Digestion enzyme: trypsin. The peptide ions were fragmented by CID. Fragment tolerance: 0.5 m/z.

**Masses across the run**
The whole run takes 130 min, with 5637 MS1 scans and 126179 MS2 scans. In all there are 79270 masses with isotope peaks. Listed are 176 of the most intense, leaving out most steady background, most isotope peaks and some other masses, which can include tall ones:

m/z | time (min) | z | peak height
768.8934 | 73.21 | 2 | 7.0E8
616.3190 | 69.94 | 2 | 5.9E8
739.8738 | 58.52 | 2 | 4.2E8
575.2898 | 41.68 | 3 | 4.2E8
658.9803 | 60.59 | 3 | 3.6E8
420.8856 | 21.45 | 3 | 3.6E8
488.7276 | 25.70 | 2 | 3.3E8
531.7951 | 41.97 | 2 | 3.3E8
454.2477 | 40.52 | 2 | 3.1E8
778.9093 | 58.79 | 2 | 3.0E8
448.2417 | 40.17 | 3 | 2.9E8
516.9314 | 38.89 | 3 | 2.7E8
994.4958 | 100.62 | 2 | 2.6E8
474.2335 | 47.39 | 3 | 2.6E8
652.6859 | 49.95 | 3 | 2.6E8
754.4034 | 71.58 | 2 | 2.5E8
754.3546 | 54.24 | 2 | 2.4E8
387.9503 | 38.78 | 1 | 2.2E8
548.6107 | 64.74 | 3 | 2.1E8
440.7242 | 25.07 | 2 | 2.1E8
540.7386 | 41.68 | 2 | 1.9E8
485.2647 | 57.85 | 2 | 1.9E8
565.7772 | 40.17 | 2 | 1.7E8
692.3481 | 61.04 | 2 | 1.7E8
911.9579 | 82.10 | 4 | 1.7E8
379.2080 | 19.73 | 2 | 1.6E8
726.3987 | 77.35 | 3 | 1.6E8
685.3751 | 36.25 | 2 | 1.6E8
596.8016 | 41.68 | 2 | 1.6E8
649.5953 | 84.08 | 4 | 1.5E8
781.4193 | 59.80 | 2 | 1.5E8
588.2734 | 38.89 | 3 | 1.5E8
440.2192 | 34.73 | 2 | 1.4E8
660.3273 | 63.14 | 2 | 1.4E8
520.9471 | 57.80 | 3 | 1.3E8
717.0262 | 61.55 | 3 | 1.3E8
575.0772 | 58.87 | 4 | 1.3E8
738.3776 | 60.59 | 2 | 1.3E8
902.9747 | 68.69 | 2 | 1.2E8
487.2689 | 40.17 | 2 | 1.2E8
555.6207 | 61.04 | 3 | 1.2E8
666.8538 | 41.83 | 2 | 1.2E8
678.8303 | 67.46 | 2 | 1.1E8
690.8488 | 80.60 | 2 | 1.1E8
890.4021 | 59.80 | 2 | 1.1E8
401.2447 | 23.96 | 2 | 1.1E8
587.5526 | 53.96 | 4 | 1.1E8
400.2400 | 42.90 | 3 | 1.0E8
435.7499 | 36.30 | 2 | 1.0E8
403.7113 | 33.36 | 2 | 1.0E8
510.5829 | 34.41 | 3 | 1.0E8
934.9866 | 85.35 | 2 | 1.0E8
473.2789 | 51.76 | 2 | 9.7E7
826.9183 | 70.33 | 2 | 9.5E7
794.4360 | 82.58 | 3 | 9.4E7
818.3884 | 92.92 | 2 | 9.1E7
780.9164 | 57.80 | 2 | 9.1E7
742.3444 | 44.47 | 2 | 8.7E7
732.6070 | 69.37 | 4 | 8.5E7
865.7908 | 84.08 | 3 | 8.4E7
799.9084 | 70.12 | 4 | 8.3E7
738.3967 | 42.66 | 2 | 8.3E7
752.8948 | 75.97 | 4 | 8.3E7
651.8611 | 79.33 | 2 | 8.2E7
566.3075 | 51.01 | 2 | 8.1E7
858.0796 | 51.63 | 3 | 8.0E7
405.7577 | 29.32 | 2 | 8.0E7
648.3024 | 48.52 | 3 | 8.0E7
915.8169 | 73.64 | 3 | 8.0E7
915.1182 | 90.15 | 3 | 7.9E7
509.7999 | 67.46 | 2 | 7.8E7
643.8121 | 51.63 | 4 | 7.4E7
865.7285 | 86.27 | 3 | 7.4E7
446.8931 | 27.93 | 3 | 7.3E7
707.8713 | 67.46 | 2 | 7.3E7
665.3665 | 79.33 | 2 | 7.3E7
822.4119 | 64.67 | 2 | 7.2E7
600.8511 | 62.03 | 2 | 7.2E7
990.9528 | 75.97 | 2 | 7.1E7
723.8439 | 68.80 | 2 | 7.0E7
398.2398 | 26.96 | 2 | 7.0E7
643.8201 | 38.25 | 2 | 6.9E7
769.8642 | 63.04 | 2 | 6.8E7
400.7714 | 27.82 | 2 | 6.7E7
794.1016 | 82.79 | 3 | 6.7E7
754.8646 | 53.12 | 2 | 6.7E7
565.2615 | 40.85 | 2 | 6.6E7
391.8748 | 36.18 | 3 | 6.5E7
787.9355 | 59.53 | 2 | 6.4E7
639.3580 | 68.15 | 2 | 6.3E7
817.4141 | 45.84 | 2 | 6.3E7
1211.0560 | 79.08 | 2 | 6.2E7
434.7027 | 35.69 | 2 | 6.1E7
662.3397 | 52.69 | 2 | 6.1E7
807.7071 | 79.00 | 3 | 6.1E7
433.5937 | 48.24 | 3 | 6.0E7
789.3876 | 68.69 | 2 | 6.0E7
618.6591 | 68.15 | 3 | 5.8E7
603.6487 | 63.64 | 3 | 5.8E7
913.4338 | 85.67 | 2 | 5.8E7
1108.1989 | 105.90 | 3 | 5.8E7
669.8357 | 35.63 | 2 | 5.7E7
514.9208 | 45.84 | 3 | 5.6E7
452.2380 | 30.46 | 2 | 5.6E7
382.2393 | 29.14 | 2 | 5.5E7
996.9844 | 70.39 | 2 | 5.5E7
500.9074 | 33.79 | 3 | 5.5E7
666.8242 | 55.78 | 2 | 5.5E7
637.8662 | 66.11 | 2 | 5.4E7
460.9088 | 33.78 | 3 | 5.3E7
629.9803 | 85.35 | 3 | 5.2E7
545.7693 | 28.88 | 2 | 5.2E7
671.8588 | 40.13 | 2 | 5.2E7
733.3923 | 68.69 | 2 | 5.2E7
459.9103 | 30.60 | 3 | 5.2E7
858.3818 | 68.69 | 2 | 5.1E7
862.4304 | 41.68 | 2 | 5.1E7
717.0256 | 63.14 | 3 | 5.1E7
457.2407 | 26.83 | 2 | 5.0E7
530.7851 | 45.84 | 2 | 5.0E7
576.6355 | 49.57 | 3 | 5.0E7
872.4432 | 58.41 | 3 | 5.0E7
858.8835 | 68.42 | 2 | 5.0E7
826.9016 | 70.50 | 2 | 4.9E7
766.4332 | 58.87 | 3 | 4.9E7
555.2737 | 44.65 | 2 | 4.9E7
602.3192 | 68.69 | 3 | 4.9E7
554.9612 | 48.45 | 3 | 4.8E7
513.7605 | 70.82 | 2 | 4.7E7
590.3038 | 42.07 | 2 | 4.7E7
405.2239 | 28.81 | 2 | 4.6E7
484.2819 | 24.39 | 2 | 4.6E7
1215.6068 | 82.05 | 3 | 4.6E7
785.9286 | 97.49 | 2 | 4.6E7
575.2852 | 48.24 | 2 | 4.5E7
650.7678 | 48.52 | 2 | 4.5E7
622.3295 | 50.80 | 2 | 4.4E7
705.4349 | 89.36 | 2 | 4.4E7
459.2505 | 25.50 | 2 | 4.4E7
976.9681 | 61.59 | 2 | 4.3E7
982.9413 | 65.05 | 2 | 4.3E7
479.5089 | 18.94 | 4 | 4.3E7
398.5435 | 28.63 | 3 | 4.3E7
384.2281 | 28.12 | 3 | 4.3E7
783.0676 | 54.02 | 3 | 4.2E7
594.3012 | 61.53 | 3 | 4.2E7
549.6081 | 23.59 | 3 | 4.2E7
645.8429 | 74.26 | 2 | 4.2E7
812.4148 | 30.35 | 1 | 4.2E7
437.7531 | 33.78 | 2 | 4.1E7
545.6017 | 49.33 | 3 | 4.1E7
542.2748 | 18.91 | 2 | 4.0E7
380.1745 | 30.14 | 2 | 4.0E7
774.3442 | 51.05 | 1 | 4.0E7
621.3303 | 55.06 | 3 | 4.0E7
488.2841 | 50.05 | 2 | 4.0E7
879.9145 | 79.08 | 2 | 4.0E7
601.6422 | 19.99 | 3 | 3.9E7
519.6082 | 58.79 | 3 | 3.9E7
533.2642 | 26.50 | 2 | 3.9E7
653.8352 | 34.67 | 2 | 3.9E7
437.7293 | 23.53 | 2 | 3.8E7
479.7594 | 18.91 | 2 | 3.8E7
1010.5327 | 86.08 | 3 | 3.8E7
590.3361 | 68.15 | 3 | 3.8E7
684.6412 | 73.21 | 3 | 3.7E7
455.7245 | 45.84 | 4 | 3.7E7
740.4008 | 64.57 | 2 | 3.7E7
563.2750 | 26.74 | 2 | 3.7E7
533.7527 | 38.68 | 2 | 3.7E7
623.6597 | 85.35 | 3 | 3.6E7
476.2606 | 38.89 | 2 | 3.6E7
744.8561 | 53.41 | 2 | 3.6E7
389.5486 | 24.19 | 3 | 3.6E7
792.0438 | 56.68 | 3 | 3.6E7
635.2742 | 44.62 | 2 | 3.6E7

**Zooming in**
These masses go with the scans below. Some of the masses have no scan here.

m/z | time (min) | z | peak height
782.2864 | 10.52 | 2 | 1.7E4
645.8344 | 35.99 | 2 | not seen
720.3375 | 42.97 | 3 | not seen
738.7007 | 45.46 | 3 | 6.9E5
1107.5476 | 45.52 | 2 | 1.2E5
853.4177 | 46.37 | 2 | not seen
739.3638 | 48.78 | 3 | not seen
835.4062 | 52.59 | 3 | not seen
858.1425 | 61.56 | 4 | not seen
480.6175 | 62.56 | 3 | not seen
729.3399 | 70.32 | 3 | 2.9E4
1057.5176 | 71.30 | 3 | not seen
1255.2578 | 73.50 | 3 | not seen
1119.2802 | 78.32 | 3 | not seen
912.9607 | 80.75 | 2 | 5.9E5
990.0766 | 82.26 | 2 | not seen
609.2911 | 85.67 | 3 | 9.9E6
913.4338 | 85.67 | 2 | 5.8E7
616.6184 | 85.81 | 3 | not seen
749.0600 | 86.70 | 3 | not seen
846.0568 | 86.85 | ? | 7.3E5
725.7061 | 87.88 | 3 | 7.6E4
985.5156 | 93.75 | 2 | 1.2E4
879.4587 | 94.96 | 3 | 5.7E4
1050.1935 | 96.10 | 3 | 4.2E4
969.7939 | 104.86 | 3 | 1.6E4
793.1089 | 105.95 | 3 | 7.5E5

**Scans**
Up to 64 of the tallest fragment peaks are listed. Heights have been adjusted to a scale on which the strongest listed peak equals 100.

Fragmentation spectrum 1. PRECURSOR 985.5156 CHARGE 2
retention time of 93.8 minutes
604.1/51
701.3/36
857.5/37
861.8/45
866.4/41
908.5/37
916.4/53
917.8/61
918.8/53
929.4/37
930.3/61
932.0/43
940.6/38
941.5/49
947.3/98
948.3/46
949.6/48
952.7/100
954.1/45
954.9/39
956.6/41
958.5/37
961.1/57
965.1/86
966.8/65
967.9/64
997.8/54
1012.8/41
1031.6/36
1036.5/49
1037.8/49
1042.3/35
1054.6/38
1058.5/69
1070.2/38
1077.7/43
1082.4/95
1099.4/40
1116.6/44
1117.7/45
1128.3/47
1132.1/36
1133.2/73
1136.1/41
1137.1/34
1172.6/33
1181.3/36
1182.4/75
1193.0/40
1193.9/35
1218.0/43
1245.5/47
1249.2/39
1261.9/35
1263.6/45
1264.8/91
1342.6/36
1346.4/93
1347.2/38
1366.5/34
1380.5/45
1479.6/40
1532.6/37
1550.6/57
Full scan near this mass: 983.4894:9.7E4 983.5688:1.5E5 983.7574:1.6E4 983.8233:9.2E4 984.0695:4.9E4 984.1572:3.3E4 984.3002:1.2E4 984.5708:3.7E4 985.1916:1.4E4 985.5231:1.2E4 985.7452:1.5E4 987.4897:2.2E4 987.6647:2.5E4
Explained peaks:
b10+: 1182.4
b14+: 1550.6
y9+: 916.4
y6+: 604.1
y12+: 1245.5
b13+: 1479.6
b12+: 1366.5
Matches:
- FTFELSESLQAILASSAR: 0.99

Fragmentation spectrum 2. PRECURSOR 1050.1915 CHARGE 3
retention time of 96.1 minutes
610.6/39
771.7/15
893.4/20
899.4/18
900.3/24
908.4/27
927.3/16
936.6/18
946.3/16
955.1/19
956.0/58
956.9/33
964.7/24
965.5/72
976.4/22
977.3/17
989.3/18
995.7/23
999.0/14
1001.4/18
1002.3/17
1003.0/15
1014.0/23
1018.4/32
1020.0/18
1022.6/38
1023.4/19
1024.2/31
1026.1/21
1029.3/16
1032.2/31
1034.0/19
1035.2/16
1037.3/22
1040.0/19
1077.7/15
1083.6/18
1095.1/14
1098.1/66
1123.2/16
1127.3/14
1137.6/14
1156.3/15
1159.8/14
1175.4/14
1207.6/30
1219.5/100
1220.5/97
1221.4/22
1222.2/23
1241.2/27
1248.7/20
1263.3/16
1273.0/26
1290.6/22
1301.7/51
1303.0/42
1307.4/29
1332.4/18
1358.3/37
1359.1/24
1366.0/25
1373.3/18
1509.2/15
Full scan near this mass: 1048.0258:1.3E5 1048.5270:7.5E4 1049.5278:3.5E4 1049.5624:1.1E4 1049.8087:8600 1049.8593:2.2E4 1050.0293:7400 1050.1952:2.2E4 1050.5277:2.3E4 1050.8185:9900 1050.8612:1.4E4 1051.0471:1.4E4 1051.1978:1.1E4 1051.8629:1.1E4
Explained peaks:
y10+: 1219.5
y10+ iso1: 1220.5
y19++: 1098.1
b18-H2O++: 956.0
b12+ or y23++: 1301.7
y10++: 610.6
y24++: 1358.3
y21++: 1207.6
b17++: 908.4
y22++: 1273.0
b19++: 1014.0
b25++: 1373.3
Matches:
- FDGILGMGYPHISVNN[Deamidated]VLPVFDNLMQQK picked at isotope +1: 0.60

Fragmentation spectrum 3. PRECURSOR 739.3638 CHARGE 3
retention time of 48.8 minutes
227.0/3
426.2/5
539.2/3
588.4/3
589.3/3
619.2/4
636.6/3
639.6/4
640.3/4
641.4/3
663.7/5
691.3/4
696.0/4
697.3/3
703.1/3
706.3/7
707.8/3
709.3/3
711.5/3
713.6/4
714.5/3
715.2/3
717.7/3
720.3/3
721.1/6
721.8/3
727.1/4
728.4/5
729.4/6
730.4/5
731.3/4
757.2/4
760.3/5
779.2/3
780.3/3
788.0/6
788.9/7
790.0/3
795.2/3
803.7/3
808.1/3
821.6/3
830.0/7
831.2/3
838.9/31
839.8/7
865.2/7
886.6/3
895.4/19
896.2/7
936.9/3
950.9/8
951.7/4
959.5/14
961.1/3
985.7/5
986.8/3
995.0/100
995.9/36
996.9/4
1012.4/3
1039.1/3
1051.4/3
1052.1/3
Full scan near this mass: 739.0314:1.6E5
Explained peaks:
y18++: 995.0
y15++: 838.9
y16++: 895.4
y17++: 959.5
y6+: 721.1
b4+: 426.2
b6+: 640.3
b5+: 539.2
y7+: 808.1
y12++: 709.3
b2+: 227.0
b7+: 697.3
Matches:
- ILAQITGTEHLTESEN[Deamidated]DNTK picked at isotope +1: 0.50
- ILAQITGTEHLTESENDN[Deamidated]TK picked at isotope +1: 0.40

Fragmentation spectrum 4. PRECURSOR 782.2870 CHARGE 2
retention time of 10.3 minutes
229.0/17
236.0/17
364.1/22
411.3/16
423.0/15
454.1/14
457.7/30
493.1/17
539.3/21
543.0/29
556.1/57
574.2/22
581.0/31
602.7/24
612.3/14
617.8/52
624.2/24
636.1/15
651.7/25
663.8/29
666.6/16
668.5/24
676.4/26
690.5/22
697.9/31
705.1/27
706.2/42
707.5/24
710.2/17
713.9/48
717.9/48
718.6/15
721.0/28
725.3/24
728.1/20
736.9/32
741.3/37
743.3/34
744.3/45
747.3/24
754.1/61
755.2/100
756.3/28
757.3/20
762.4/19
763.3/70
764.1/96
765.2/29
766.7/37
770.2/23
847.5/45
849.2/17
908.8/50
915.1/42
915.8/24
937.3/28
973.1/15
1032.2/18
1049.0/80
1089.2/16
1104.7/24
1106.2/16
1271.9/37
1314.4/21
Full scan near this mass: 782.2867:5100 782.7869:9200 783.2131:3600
Explained peaks:
y12+: 1049.0
y17++: 754.1
y14++: 617.8
b11-H2O+: 915.1
b5+: 457.7
y16++: 710.2
y13+: 1106.2
b12-NH3+: 973.1
b15++: 636.1
Matches:
- GSGQQGGGSGC[Carbamidomethyl]GHGSGGC[Carbamidomethyl]: 0.80

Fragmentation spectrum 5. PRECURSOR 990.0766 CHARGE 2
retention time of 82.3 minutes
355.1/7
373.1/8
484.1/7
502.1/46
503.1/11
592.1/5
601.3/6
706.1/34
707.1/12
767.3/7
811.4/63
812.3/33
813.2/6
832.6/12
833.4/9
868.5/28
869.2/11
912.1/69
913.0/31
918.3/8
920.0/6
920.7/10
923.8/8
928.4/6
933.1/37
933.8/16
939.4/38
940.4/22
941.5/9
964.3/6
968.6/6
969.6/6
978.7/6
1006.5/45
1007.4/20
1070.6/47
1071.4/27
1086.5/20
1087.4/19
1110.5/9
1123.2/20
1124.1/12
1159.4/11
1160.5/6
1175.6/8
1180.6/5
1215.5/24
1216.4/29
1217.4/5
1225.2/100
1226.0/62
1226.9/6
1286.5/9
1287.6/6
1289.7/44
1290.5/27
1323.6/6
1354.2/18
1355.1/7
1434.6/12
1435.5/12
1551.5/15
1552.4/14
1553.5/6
Explained peaks:
y10+: 1110.5
y3+: 373.1
y5+: 601.3
y9-NH3+: 978.7
Matches:
- KEVALDNVDPAILDLIIK: 0.60
- GVNRGHAVPAGPGRKPRPR: 0.05

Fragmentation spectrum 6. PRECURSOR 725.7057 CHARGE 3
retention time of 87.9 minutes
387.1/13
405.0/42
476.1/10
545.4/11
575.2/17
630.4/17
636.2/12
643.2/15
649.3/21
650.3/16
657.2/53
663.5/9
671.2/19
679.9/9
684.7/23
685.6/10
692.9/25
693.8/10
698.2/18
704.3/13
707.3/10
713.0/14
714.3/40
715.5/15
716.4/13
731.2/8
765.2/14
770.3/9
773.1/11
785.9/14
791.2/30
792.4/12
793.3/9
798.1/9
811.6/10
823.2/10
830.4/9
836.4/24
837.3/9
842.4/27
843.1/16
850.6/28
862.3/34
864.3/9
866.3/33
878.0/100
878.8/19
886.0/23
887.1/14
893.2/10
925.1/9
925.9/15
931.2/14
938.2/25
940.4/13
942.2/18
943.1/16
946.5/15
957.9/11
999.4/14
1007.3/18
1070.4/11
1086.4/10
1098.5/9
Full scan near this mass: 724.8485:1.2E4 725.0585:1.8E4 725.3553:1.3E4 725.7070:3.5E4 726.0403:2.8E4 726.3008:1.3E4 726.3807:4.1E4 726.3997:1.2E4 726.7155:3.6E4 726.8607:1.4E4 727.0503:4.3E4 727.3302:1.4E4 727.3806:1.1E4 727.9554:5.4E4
Explained peaks:
b13++: 657.2
y3+: 405.0
y8+: 862.3
y7+: 791.2
b14++: 692.9
b18++: 886.0
b7+: 698.2
y5+: 575.2
y18++: 946.5
y6+: 704.3
y3-H2O+: 387.1
y10++: 545.4
b11+: 1086.4
y4+: 476.1
Matches:
- LGIPMSVLM[Oxidation]GANIASEVAEEK: 0.80
- LGIPM[Oxidation]SVLMGANIASEVAEEK: 0.20

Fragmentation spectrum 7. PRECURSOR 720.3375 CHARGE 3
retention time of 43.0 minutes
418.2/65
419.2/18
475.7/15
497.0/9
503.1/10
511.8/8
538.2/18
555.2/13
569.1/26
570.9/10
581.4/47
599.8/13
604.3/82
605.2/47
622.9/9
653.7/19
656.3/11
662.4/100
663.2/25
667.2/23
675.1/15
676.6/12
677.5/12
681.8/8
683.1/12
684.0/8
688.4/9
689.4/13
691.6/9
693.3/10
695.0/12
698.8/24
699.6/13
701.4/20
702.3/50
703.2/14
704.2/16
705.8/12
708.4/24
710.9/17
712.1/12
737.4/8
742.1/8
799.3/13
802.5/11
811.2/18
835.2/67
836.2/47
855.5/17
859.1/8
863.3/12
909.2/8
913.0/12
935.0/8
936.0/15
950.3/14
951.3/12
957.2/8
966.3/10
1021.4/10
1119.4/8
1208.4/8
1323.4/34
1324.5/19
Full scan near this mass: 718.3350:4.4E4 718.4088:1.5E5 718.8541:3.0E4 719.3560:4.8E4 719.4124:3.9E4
Explained peaks:
b12++: 662.4
y7+: 835.2
y7++: 418.2
b12+: 1323.4
b10++ or y10++: 569.1
y5+: 667.2
b12+ iso1: 1324.5
b15++: 811.2
y4+: 538.2
b13++: 710.9
y8++: 475.7
y8+: 950.3
b5+: 555.2
y12++: 683.1
y9+: 1021.4
b14-H2O++: 737.4
b11+: 1208.4
b17++: 957.2
y15++: 859.1
Matches:
- VDQVLHTQTDADPAEEYAR picked at isotope +1: 0.85

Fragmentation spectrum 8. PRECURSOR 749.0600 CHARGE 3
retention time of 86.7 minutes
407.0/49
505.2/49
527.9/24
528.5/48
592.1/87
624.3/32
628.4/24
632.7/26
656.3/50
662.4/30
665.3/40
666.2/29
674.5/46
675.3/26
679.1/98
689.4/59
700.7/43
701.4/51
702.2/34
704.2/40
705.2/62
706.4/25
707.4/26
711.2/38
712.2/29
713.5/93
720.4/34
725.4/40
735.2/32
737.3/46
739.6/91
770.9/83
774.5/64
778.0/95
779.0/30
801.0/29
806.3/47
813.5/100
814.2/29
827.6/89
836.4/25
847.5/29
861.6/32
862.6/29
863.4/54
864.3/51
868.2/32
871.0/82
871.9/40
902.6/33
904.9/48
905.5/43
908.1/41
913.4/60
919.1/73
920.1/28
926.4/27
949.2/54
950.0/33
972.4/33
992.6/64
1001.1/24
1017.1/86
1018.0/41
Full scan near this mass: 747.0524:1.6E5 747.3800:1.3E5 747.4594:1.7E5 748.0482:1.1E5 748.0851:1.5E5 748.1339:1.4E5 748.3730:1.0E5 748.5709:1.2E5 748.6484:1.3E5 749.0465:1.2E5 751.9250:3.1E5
Explained peaks:
b15++: 827.6
y5+: 592.1
b14++: 770.9
b16++: 871.0
y6+: 705.2
b13++: 689.4
y4+: 505.2
y7+: 868.2
y6+ iso1: 706.4
Matches:
- VPLILGSPEDVQEYLSCVQR: 0.85

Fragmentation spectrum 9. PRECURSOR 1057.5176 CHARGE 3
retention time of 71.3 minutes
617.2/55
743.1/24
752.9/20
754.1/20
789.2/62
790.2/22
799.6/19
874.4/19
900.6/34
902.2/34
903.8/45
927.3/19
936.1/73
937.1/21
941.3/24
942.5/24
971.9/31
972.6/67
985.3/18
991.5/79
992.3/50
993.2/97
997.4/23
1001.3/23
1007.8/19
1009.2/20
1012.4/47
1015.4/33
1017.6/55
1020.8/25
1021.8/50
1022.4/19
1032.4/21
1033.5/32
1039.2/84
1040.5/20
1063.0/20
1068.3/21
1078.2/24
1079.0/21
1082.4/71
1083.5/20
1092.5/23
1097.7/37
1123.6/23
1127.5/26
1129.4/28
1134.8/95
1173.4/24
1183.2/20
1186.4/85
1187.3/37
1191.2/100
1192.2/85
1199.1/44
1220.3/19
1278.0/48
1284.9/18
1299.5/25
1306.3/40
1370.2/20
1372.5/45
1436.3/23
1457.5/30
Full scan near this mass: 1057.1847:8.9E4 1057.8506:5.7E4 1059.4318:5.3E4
Explained peaks:
b21++: 1191.2
b20++: 1134.8
y11+ or b10+: 1186.4
b16++ or y25+++: 936.1
y7+: 789.2
y5+: 617.2
y18++ or b17++: 992.3
y8+: 902.2
b15++: 900.6
y9+: 1015.4
y10+: 1129.4
b18++: 1020.8
y12+: 1299.5
b19++: 1078.2
y9-H2O+: 997.4
y7+ iso1: 790.2
Matches:
- LLHSPHQNVC[Carbamidomethyl]EQAVWALGNIIGDGPQC[Carbamidomethyl]R picked at isotope +1: 0.85

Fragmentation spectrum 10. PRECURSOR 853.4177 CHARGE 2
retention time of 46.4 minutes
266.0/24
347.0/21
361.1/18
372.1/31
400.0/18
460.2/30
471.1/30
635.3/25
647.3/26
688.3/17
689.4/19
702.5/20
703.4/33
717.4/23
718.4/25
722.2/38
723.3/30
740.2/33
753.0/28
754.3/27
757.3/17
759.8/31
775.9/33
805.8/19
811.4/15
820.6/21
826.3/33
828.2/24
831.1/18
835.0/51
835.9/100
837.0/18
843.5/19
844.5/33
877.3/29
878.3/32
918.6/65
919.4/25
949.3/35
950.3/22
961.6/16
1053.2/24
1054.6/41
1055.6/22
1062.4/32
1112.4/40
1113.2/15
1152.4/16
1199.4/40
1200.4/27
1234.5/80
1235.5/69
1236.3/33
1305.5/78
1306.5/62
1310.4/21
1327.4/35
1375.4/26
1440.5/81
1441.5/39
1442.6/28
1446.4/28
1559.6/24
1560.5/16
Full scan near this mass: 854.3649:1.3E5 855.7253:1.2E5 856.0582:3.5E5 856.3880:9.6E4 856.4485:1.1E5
Explained peaks:
y12+: 1440.5
y10+: 1199.4
y9+: 1112.4
y12+ iso1: 1441.5
y8+: 949.3
y11+: 1327.4
b6-NH3+: 740.2
precursor-H2O++: 844.5
b12+: 1446.4
y10+ iso1: 1200.4
b11+: 1375.4
b2+: 266.0
b13+: 1559.6
y8+ iso1: 950.3
y11-NH3+: 1310.4
b3-H2O+: 361.1
b6+: 757.3
y6+: 688.3
b13+ iso1: 1560.5
y9+ iso1: 1113.2
Matches:
- HQIQSYTC[Carbamidomethyl]EIDALK: 0.90

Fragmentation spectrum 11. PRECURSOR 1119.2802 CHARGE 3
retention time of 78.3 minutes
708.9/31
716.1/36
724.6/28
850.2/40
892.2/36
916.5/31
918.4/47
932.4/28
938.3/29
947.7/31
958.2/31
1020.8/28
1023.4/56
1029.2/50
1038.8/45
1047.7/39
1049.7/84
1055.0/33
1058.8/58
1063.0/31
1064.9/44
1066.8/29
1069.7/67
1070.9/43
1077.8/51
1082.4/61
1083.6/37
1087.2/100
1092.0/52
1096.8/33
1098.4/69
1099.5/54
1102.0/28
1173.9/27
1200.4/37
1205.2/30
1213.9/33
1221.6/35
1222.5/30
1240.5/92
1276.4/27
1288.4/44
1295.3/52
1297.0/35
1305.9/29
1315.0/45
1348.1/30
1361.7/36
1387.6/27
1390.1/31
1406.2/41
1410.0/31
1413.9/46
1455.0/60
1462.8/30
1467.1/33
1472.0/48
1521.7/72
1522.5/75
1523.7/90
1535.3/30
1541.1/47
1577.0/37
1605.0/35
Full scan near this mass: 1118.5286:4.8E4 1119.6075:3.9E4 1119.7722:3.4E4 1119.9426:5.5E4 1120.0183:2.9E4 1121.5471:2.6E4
Explained peaks: no assignments
Matches: no peptide assigned

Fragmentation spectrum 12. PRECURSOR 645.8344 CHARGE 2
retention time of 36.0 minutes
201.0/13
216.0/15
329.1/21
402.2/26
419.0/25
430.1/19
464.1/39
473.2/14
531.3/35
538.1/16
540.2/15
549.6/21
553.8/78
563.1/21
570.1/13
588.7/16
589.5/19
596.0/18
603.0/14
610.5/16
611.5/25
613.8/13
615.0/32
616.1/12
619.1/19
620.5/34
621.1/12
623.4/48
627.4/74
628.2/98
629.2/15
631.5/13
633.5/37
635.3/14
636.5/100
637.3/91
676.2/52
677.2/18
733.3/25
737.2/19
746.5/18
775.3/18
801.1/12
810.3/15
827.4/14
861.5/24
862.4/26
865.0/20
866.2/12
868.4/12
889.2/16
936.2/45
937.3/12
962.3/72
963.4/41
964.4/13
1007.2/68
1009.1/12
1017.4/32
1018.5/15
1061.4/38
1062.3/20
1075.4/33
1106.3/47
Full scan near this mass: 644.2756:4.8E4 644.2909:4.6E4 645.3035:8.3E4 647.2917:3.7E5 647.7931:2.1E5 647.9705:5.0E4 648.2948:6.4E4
Explained peaks:
precursor-H2O++: 636.5
y8+: 962.3
y8+ iso1: 963.4
y4+: 531.3
y9+: 1075.4
y3+: 402.2
y6+: 733.3
y7+: 861.5
b3+: 329.1
b4+: 430.1
y10++: 588.7
b8+: 889.2
b5-H2O+: 540.2
b2+: 216.0
Matches:
- NTLTQTTENLR: 0.80

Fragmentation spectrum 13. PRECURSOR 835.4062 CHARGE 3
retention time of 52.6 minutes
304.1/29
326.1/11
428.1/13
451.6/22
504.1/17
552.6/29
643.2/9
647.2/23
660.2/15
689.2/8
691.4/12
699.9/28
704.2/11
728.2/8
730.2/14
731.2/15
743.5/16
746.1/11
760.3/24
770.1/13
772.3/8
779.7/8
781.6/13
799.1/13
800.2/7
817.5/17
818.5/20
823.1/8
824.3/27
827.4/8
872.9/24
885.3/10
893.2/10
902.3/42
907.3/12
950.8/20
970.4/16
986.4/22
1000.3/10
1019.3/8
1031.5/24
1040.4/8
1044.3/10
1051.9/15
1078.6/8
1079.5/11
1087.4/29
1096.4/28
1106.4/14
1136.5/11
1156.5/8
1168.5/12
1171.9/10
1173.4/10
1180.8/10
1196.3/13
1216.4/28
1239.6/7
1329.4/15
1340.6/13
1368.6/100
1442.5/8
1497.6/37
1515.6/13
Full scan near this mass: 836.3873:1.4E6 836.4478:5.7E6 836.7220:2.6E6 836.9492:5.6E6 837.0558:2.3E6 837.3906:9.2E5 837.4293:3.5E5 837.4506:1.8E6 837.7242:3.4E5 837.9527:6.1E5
Explained peaks:
b23++: 1087.4
y15++: 699.9
b18++: 872.9
y8+: 760.3
y16++: 743.5
y21++: 1051.9
b11+: 1106.4
b8+: 746.1
y24++: 1180.8
b10+: 1019.3
y7+: 689.2
Matches:
- GSSAVTNELC[Carbamidomethyl]SPPGSSNVAGTSLSPK: 0.90

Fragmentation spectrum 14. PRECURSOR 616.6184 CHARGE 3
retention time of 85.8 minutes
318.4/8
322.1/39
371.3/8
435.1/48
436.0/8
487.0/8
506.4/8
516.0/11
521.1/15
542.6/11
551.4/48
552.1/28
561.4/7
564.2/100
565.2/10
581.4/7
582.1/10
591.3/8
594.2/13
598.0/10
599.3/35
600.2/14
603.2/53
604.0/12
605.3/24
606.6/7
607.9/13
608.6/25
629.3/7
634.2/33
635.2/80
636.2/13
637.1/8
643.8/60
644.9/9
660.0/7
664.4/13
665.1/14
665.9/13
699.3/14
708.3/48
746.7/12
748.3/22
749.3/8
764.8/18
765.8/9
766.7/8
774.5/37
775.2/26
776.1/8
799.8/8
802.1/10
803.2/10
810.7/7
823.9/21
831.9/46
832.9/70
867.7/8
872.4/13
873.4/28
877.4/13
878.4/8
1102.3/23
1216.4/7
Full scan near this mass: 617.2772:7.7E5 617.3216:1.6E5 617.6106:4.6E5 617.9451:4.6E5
Explained peaks:
y4+: 564.2
y5+: 635.2
y3+: 435.1
y14++: 831.9
y2+: 322.1
y13++: 774.5
b6+: 634.2
y6+: 748.3
b5+: 521.1
y10++: 607.9
y11++: 664.4
y7+: 877.4
y5+ iso1: 636.2
y4+ iso1: 565.2
y7+ iso1: 878.4
y6+ iso1: 749.3
y15++: 867.7
y3+ iso1: 436.0
Matches:
- NADGYIDAEELAEIFR with a sodium ion in place of a proton (+21.982 Da) (unlocalised): 0.90

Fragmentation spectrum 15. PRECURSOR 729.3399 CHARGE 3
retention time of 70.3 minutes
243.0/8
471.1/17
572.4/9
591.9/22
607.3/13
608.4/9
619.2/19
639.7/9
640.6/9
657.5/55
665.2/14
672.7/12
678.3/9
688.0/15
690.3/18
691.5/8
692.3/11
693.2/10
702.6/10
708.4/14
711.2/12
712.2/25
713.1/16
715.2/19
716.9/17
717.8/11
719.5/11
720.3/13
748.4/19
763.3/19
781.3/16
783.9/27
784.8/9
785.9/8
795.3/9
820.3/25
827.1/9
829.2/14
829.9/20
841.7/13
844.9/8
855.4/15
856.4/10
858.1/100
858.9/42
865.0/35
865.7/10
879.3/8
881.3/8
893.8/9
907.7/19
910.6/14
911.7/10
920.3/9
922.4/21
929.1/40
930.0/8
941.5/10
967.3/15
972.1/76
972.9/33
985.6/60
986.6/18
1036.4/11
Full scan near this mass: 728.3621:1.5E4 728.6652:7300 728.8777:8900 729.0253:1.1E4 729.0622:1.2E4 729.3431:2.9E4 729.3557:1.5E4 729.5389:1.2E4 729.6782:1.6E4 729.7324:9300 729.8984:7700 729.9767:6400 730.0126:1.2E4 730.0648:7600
Explained peaks: no assignments
Matches: unidentified

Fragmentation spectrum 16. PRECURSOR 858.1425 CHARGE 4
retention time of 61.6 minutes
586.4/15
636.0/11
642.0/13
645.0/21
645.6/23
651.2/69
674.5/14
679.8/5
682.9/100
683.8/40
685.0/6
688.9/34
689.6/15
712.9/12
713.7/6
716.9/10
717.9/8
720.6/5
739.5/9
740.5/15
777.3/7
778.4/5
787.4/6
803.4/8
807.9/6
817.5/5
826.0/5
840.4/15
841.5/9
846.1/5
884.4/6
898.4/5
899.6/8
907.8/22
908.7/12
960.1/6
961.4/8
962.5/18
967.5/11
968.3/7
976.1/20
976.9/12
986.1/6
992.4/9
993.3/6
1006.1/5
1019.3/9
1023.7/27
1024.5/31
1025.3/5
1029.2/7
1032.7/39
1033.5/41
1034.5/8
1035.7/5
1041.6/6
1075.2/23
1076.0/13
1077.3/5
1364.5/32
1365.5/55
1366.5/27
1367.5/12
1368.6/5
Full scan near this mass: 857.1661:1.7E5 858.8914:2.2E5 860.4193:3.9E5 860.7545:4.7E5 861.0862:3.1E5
Explained peaks:
y12++: 682.9
y18-H2O++ or b17++: 1032.7
y12+: 1364.5
b15++: 907.8
y19+++ or b19+++: 740.5
b11++: 674.5
b16++: 976.9
b16-H2O++: 967.5
y8+: 992.4
y13++: 739.5
y17++: 961.4
y8+ iso1: 993.3
y14++: 807.9
Matches:
- ESEKEN[Deamidated]YLSEHC[Carbamidomethyl]PPLHIPGSMSEVQELC[Carbamidomethyl]K picked at isotope +1: 0.55

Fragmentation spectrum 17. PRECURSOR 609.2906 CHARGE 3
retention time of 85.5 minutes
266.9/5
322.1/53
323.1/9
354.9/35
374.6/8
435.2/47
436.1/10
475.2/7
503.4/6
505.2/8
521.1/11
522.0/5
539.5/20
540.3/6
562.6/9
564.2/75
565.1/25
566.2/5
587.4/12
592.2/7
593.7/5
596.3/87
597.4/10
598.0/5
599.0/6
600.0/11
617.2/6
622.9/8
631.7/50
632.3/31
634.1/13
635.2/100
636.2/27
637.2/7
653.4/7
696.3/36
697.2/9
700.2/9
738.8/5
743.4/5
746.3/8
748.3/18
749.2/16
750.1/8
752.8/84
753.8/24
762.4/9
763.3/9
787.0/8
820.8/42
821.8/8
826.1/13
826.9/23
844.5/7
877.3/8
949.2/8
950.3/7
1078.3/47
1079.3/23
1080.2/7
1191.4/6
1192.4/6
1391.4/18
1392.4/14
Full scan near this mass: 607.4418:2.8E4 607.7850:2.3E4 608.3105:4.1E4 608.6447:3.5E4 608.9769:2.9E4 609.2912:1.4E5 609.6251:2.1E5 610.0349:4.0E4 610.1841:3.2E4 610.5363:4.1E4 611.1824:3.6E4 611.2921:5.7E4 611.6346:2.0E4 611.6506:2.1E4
Against scan 14, the neutral mass is about 21.98 Da lighter. Shared peaks include scan 14's b5+, b6+, y2+, y3+, y4+, y5+, y6+ and y7+. Shifted by that mass, divided by the ion's charge: that scan's y11++ to 653.4, y13++ to 763.3, y14++ to 820.8.
Explained peaks:
y5+: 635.2
b11++: 596.3
b14++: 752.8
y4+: 564.2
y2+: 322.1
b12++: 631.7
b10+: 1078.3
y3+: 435.2
y14++: 820.8
b13++: 696.3
y5+ iso1: 636.2
y4+ iso1: 565.1
b15++: 826.9
b10+ iso1: 1079.3
b10++ or y9++: 539.5
b13+: 1391.4
y6+: 748.3
b13+ iso1: 1392.4
b6+: 634.1
b11-H2O++: 587.4
b5+: 521.1
y3+ iso1: 436.1
y13++: 763.3
b12-H2O++: 622.9
y7+: 877.3
y6++: 374.6
b9+: 949.2
b9++: 475.2
y11++: 653.4
b11+: 1191.4
Matches:
- NADGYIDAEELAEIFR: 0.99

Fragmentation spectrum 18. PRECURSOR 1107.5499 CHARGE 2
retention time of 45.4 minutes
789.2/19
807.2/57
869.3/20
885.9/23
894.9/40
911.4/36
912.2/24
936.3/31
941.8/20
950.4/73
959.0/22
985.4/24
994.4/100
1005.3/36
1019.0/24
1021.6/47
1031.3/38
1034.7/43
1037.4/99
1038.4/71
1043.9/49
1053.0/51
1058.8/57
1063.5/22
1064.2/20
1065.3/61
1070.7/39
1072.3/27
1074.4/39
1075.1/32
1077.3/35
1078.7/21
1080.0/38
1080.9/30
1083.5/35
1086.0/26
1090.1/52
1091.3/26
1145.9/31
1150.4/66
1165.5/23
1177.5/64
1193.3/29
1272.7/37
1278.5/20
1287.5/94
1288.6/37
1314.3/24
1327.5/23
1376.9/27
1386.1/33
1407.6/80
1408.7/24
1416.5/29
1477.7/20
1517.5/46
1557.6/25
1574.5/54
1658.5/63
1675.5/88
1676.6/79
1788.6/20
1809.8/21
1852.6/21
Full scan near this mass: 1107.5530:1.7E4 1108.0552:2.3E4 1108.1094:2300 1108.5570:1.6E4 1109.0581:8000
Explained peaks:
y18++: 994.4
y9+: 1037.4
y11+: 1287.5
y15+: 1675.5
b13+: 1407.6
y15+ iso1: 1676.6
y9+ iso1: 1038.4
y10+: 1150.4
b11+: 1177.5
y7+: 807.2
y14+: 1574.5
y13+: 1517.5
y16++: 894.9
y11+ iso1: 1288.6
y8+: 936.3
y12+: 1416.5
y14-NH3+: 1557.6
y18-H2O++: 985.4
b13+ iso1: 1408.7
y16-H2O++: 885.9
y17++: 959.0
y16+: 1788.6
b14-NH3+: 1477.7
b12+: 1278.5
b16++: 869.3
y7-H2O+: 789.2
Matches:
- ILAQITGTEHLTESENDNTK: 0.99

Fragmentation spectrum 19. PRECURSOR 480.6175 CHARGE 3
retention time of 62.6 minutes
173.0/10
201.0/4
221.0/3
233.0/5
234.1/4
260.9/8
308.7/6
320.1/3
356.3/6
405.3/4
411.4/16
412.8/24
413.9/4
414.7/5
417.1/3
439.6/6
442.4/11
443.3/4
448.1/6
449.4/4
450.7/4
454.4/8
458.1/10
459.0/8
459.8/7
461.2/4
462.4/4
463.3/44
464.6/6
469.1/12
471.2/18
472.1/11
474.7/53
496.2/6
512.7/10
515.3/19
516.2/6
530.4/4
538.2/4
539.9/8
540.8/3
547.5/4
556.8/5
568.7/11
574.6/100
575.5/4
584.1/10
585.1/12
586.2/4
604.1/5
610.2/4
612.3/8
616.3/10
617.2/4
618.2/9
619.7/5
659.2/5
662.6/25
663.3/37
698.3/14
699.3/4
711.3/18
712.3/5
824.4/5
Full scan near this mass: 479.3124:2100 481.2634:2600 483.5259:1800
Explained peaks:
precursor-H2O+++: 474.7
b9++: 463.3
b12++: 663.3
b8++: 412.8
y4+: 515.3
y8++ or a5+: 471.2
b7+: 711.3
b11++: 585.1
b12+++: 442.4
y5+: 616.3
y3+: 458.1
b6+: 612.3
y4+ iso1: 516.2
y7++: 414.7
b7+ iso1: 712.3
b8+: 824.4
y5+ iso1: 617.2
Matches:
- KGDVVIVLTGWRP: 0.99

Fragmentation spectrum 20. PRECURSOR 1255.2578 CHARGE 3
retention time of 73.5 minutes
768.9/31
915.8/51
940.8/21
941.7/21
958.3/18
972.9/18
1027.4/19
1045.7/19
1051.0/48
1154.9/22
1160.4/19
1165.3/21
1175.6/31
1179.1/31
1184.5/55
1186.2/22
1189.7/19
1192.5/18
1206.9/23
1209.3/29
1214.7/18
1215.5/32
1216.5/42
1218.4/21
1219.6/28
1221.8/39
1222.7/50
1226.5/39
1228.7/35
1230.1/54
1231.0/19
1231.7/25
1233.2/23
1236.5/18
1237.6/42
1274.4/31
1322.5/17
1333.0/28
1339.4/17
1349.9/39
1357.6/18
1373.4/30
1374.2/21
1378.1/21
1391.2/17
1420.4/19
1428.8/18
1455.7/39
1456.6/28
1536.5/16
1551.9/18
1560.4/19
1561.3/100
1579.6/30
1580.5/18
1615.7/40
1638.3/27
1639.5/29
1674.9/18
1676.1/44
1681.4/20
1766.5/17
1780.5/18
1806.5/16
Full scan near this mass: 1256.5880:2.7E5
Explained peaks:
y20++: 1051.0
y28++: 1455.7
y26++: 1349.9
b26++: 1333.0
b12-H2O+: 1231.7
b32++: 1681.4
b34++: 1780.5
Matches:
- NEGITQPLPDSPKPMGTDQAIDALSSDFTC[Carbamidomethyl]SSPTGK picked at isotope +1: 0.40

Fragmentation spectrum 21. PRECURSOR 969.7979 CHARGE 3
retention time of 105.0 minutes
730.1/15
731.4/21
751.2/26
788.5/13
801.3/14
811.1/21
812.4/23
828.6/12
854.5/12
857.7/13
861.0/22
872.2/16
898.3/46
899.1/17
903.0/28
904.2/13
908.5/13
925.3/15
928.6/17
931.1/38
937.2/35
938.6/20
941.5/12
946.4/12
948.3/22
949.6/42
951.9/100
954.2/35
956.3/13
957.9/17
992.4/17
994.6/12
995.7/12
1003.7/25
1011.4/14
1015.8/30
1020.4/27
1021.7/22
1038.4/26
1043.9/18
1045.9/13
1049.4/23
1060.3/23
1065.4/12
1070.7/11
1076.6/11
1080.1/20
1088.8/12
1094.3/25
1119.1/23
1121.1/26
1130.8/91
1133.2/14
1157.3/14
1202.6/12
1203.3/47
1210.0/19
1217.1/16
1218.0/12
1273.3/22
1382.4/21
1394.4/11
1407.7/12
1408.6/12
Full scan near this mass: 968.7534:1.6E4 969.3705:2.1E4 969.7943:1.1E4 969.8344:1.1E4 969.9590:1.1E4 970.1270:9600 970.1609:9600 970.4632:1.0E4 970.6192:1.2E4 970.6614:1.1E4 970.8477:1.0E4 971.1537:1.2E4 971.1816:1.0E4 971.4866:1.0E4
Explained peaks:
y16++: 931.1
y9+: 1038.4
b17++: 1003.7
y15++: 857.7
b8-H2O+: 941.5
b14++: 828.6
Matches:
- NDMKNRLSSFDLFSVNHEDQPAVSR picked at isotope +1: 0.25
- NDMKNRLSSFDLFSVN[Deamidated]HEDQPAVSR: 0.10

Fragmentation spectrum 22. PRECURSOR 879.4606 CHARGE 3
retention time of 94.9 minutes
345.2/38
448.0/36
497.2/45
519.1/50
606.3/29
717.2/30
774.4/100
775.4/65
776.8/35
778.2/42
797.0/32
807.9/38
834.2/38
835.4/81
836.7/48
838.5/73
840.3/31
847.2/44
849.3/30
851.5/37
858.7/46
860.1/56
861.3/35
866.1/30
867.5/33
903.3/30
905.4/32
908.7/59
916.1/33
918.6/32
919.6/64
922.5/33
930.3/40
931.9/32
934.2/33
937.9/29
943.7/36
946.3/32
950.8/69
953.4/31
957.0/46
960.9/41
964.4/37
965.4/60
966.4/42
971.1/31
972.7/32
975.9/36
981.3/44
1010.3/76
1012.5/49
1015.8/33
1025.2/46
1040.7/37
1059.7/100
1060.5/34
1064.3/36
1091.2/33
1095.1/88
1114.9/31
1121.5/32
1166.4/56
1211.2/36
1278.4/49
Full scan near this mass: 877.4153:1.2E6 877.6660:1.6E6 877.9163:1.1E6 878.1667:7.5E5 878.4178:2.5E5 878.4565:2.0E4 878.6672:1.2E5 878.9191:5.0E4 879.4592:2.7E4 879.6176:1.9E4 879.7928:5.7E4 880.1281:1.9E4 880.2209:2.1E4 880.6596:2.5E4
Explained peaks:
y8+: 774.4
b21++: 1059.7
b22++: 1095.1
b20++: 1010.3
y8+ iso1: 775.4
y5+: 519.1
b12+: 1278.4
y3+: 345.2
y4+: 448.0
b18++: 931.9
b16++: 840.3
y18-NH3++: 903.3
y7+: 717.2
y13++: 606.3
Matches:
- TLFPGQGNNSYVFPGVALGVVACGLR: 0.90

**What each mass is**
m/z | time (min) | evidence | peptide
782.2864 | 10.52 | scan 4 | GSGQQGGGSGC[Carbamidomethyl]GHGSGGC[Carbamidomethyl] (uncertain)
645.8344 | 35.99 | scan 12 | NTLTQTTENLR (uncertain)
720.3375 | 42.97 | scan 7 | VDQVLHTQTDADPAEEYAR picked at isotope +1
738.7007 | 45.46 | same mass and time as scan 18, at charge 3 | ILAQITGTEHLTESENDNTK
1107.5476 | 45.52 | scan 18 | ILAQITGTEHLTESENDNTK
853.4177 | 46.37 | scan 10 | HQIQSYTC[Carbamidomethyl]EIDALK
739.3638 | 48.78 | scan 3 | ILAQITGTEHLTESEN[Deamidated]DNTK picked at isotope +1 (uncertain)
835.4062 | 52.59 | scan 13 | GSSAVTNELC[Carbamidomethyl]SPPGSSNVAGTSLSPK
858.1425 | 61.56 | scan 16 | ESEKEN[Deamidated]YLSEHC[Carbamidomethyl]PPLHIPGSMSEVQELC[Carbamidomethyl]K picked at isotope +1 (uncertain)
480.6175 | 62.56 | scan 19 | KGDVVIVLTGWRP
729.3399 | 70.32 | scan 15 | unassigned
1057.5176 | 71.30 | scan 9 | LLHSPHQNVC[Carbamidomethyl]EQAVWALGNIIGDGPQC[Carbamidomethyl]R picked at isotope +1
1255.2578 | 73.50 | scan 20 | NEGITQPLPDSPKPMGTDQAIDALSSDFTC[Carbamidomethyl]SSPTGK picked at isotope +1 (only a guess)
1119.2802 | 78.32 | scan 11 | unassigned
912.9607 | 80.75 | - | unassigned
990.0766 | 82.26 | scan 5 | KEVALDNVDPAILDLIIK (uncertain)
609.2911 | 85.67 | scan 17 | NADGYIDAEELAEIFR
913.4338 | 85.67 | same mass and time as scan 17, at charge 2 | NADGYIDAEELAEIFR
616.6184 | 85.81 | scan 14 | NADGYIDAEELAEIFR with a sodium ion in place of a proton (+21.982 Da); the site is not settled
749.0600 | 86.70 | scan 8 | VPLILGSPEDVQEYLSCVQR
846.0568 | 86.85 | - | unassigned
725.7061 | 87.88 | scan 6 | LGIPMSVLM[Oxidation]GANIASEVAEEK (site uncertain)
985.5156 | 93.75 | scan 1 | FTFELSESLQAILASSAR
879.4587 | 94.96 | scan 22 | TLFPGQGNNSYVFPGVALGVVACGLR
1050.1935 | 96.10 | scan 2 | FDGILGMGYPHISVNN[Deamidated]VLPVFDNLMQQK picked at isotope +1 (uncertain)
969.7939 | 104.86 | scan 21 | NDMKNRLSSFDLFSVNHEDQPAVSR picked at isotope +1 (only a guess)
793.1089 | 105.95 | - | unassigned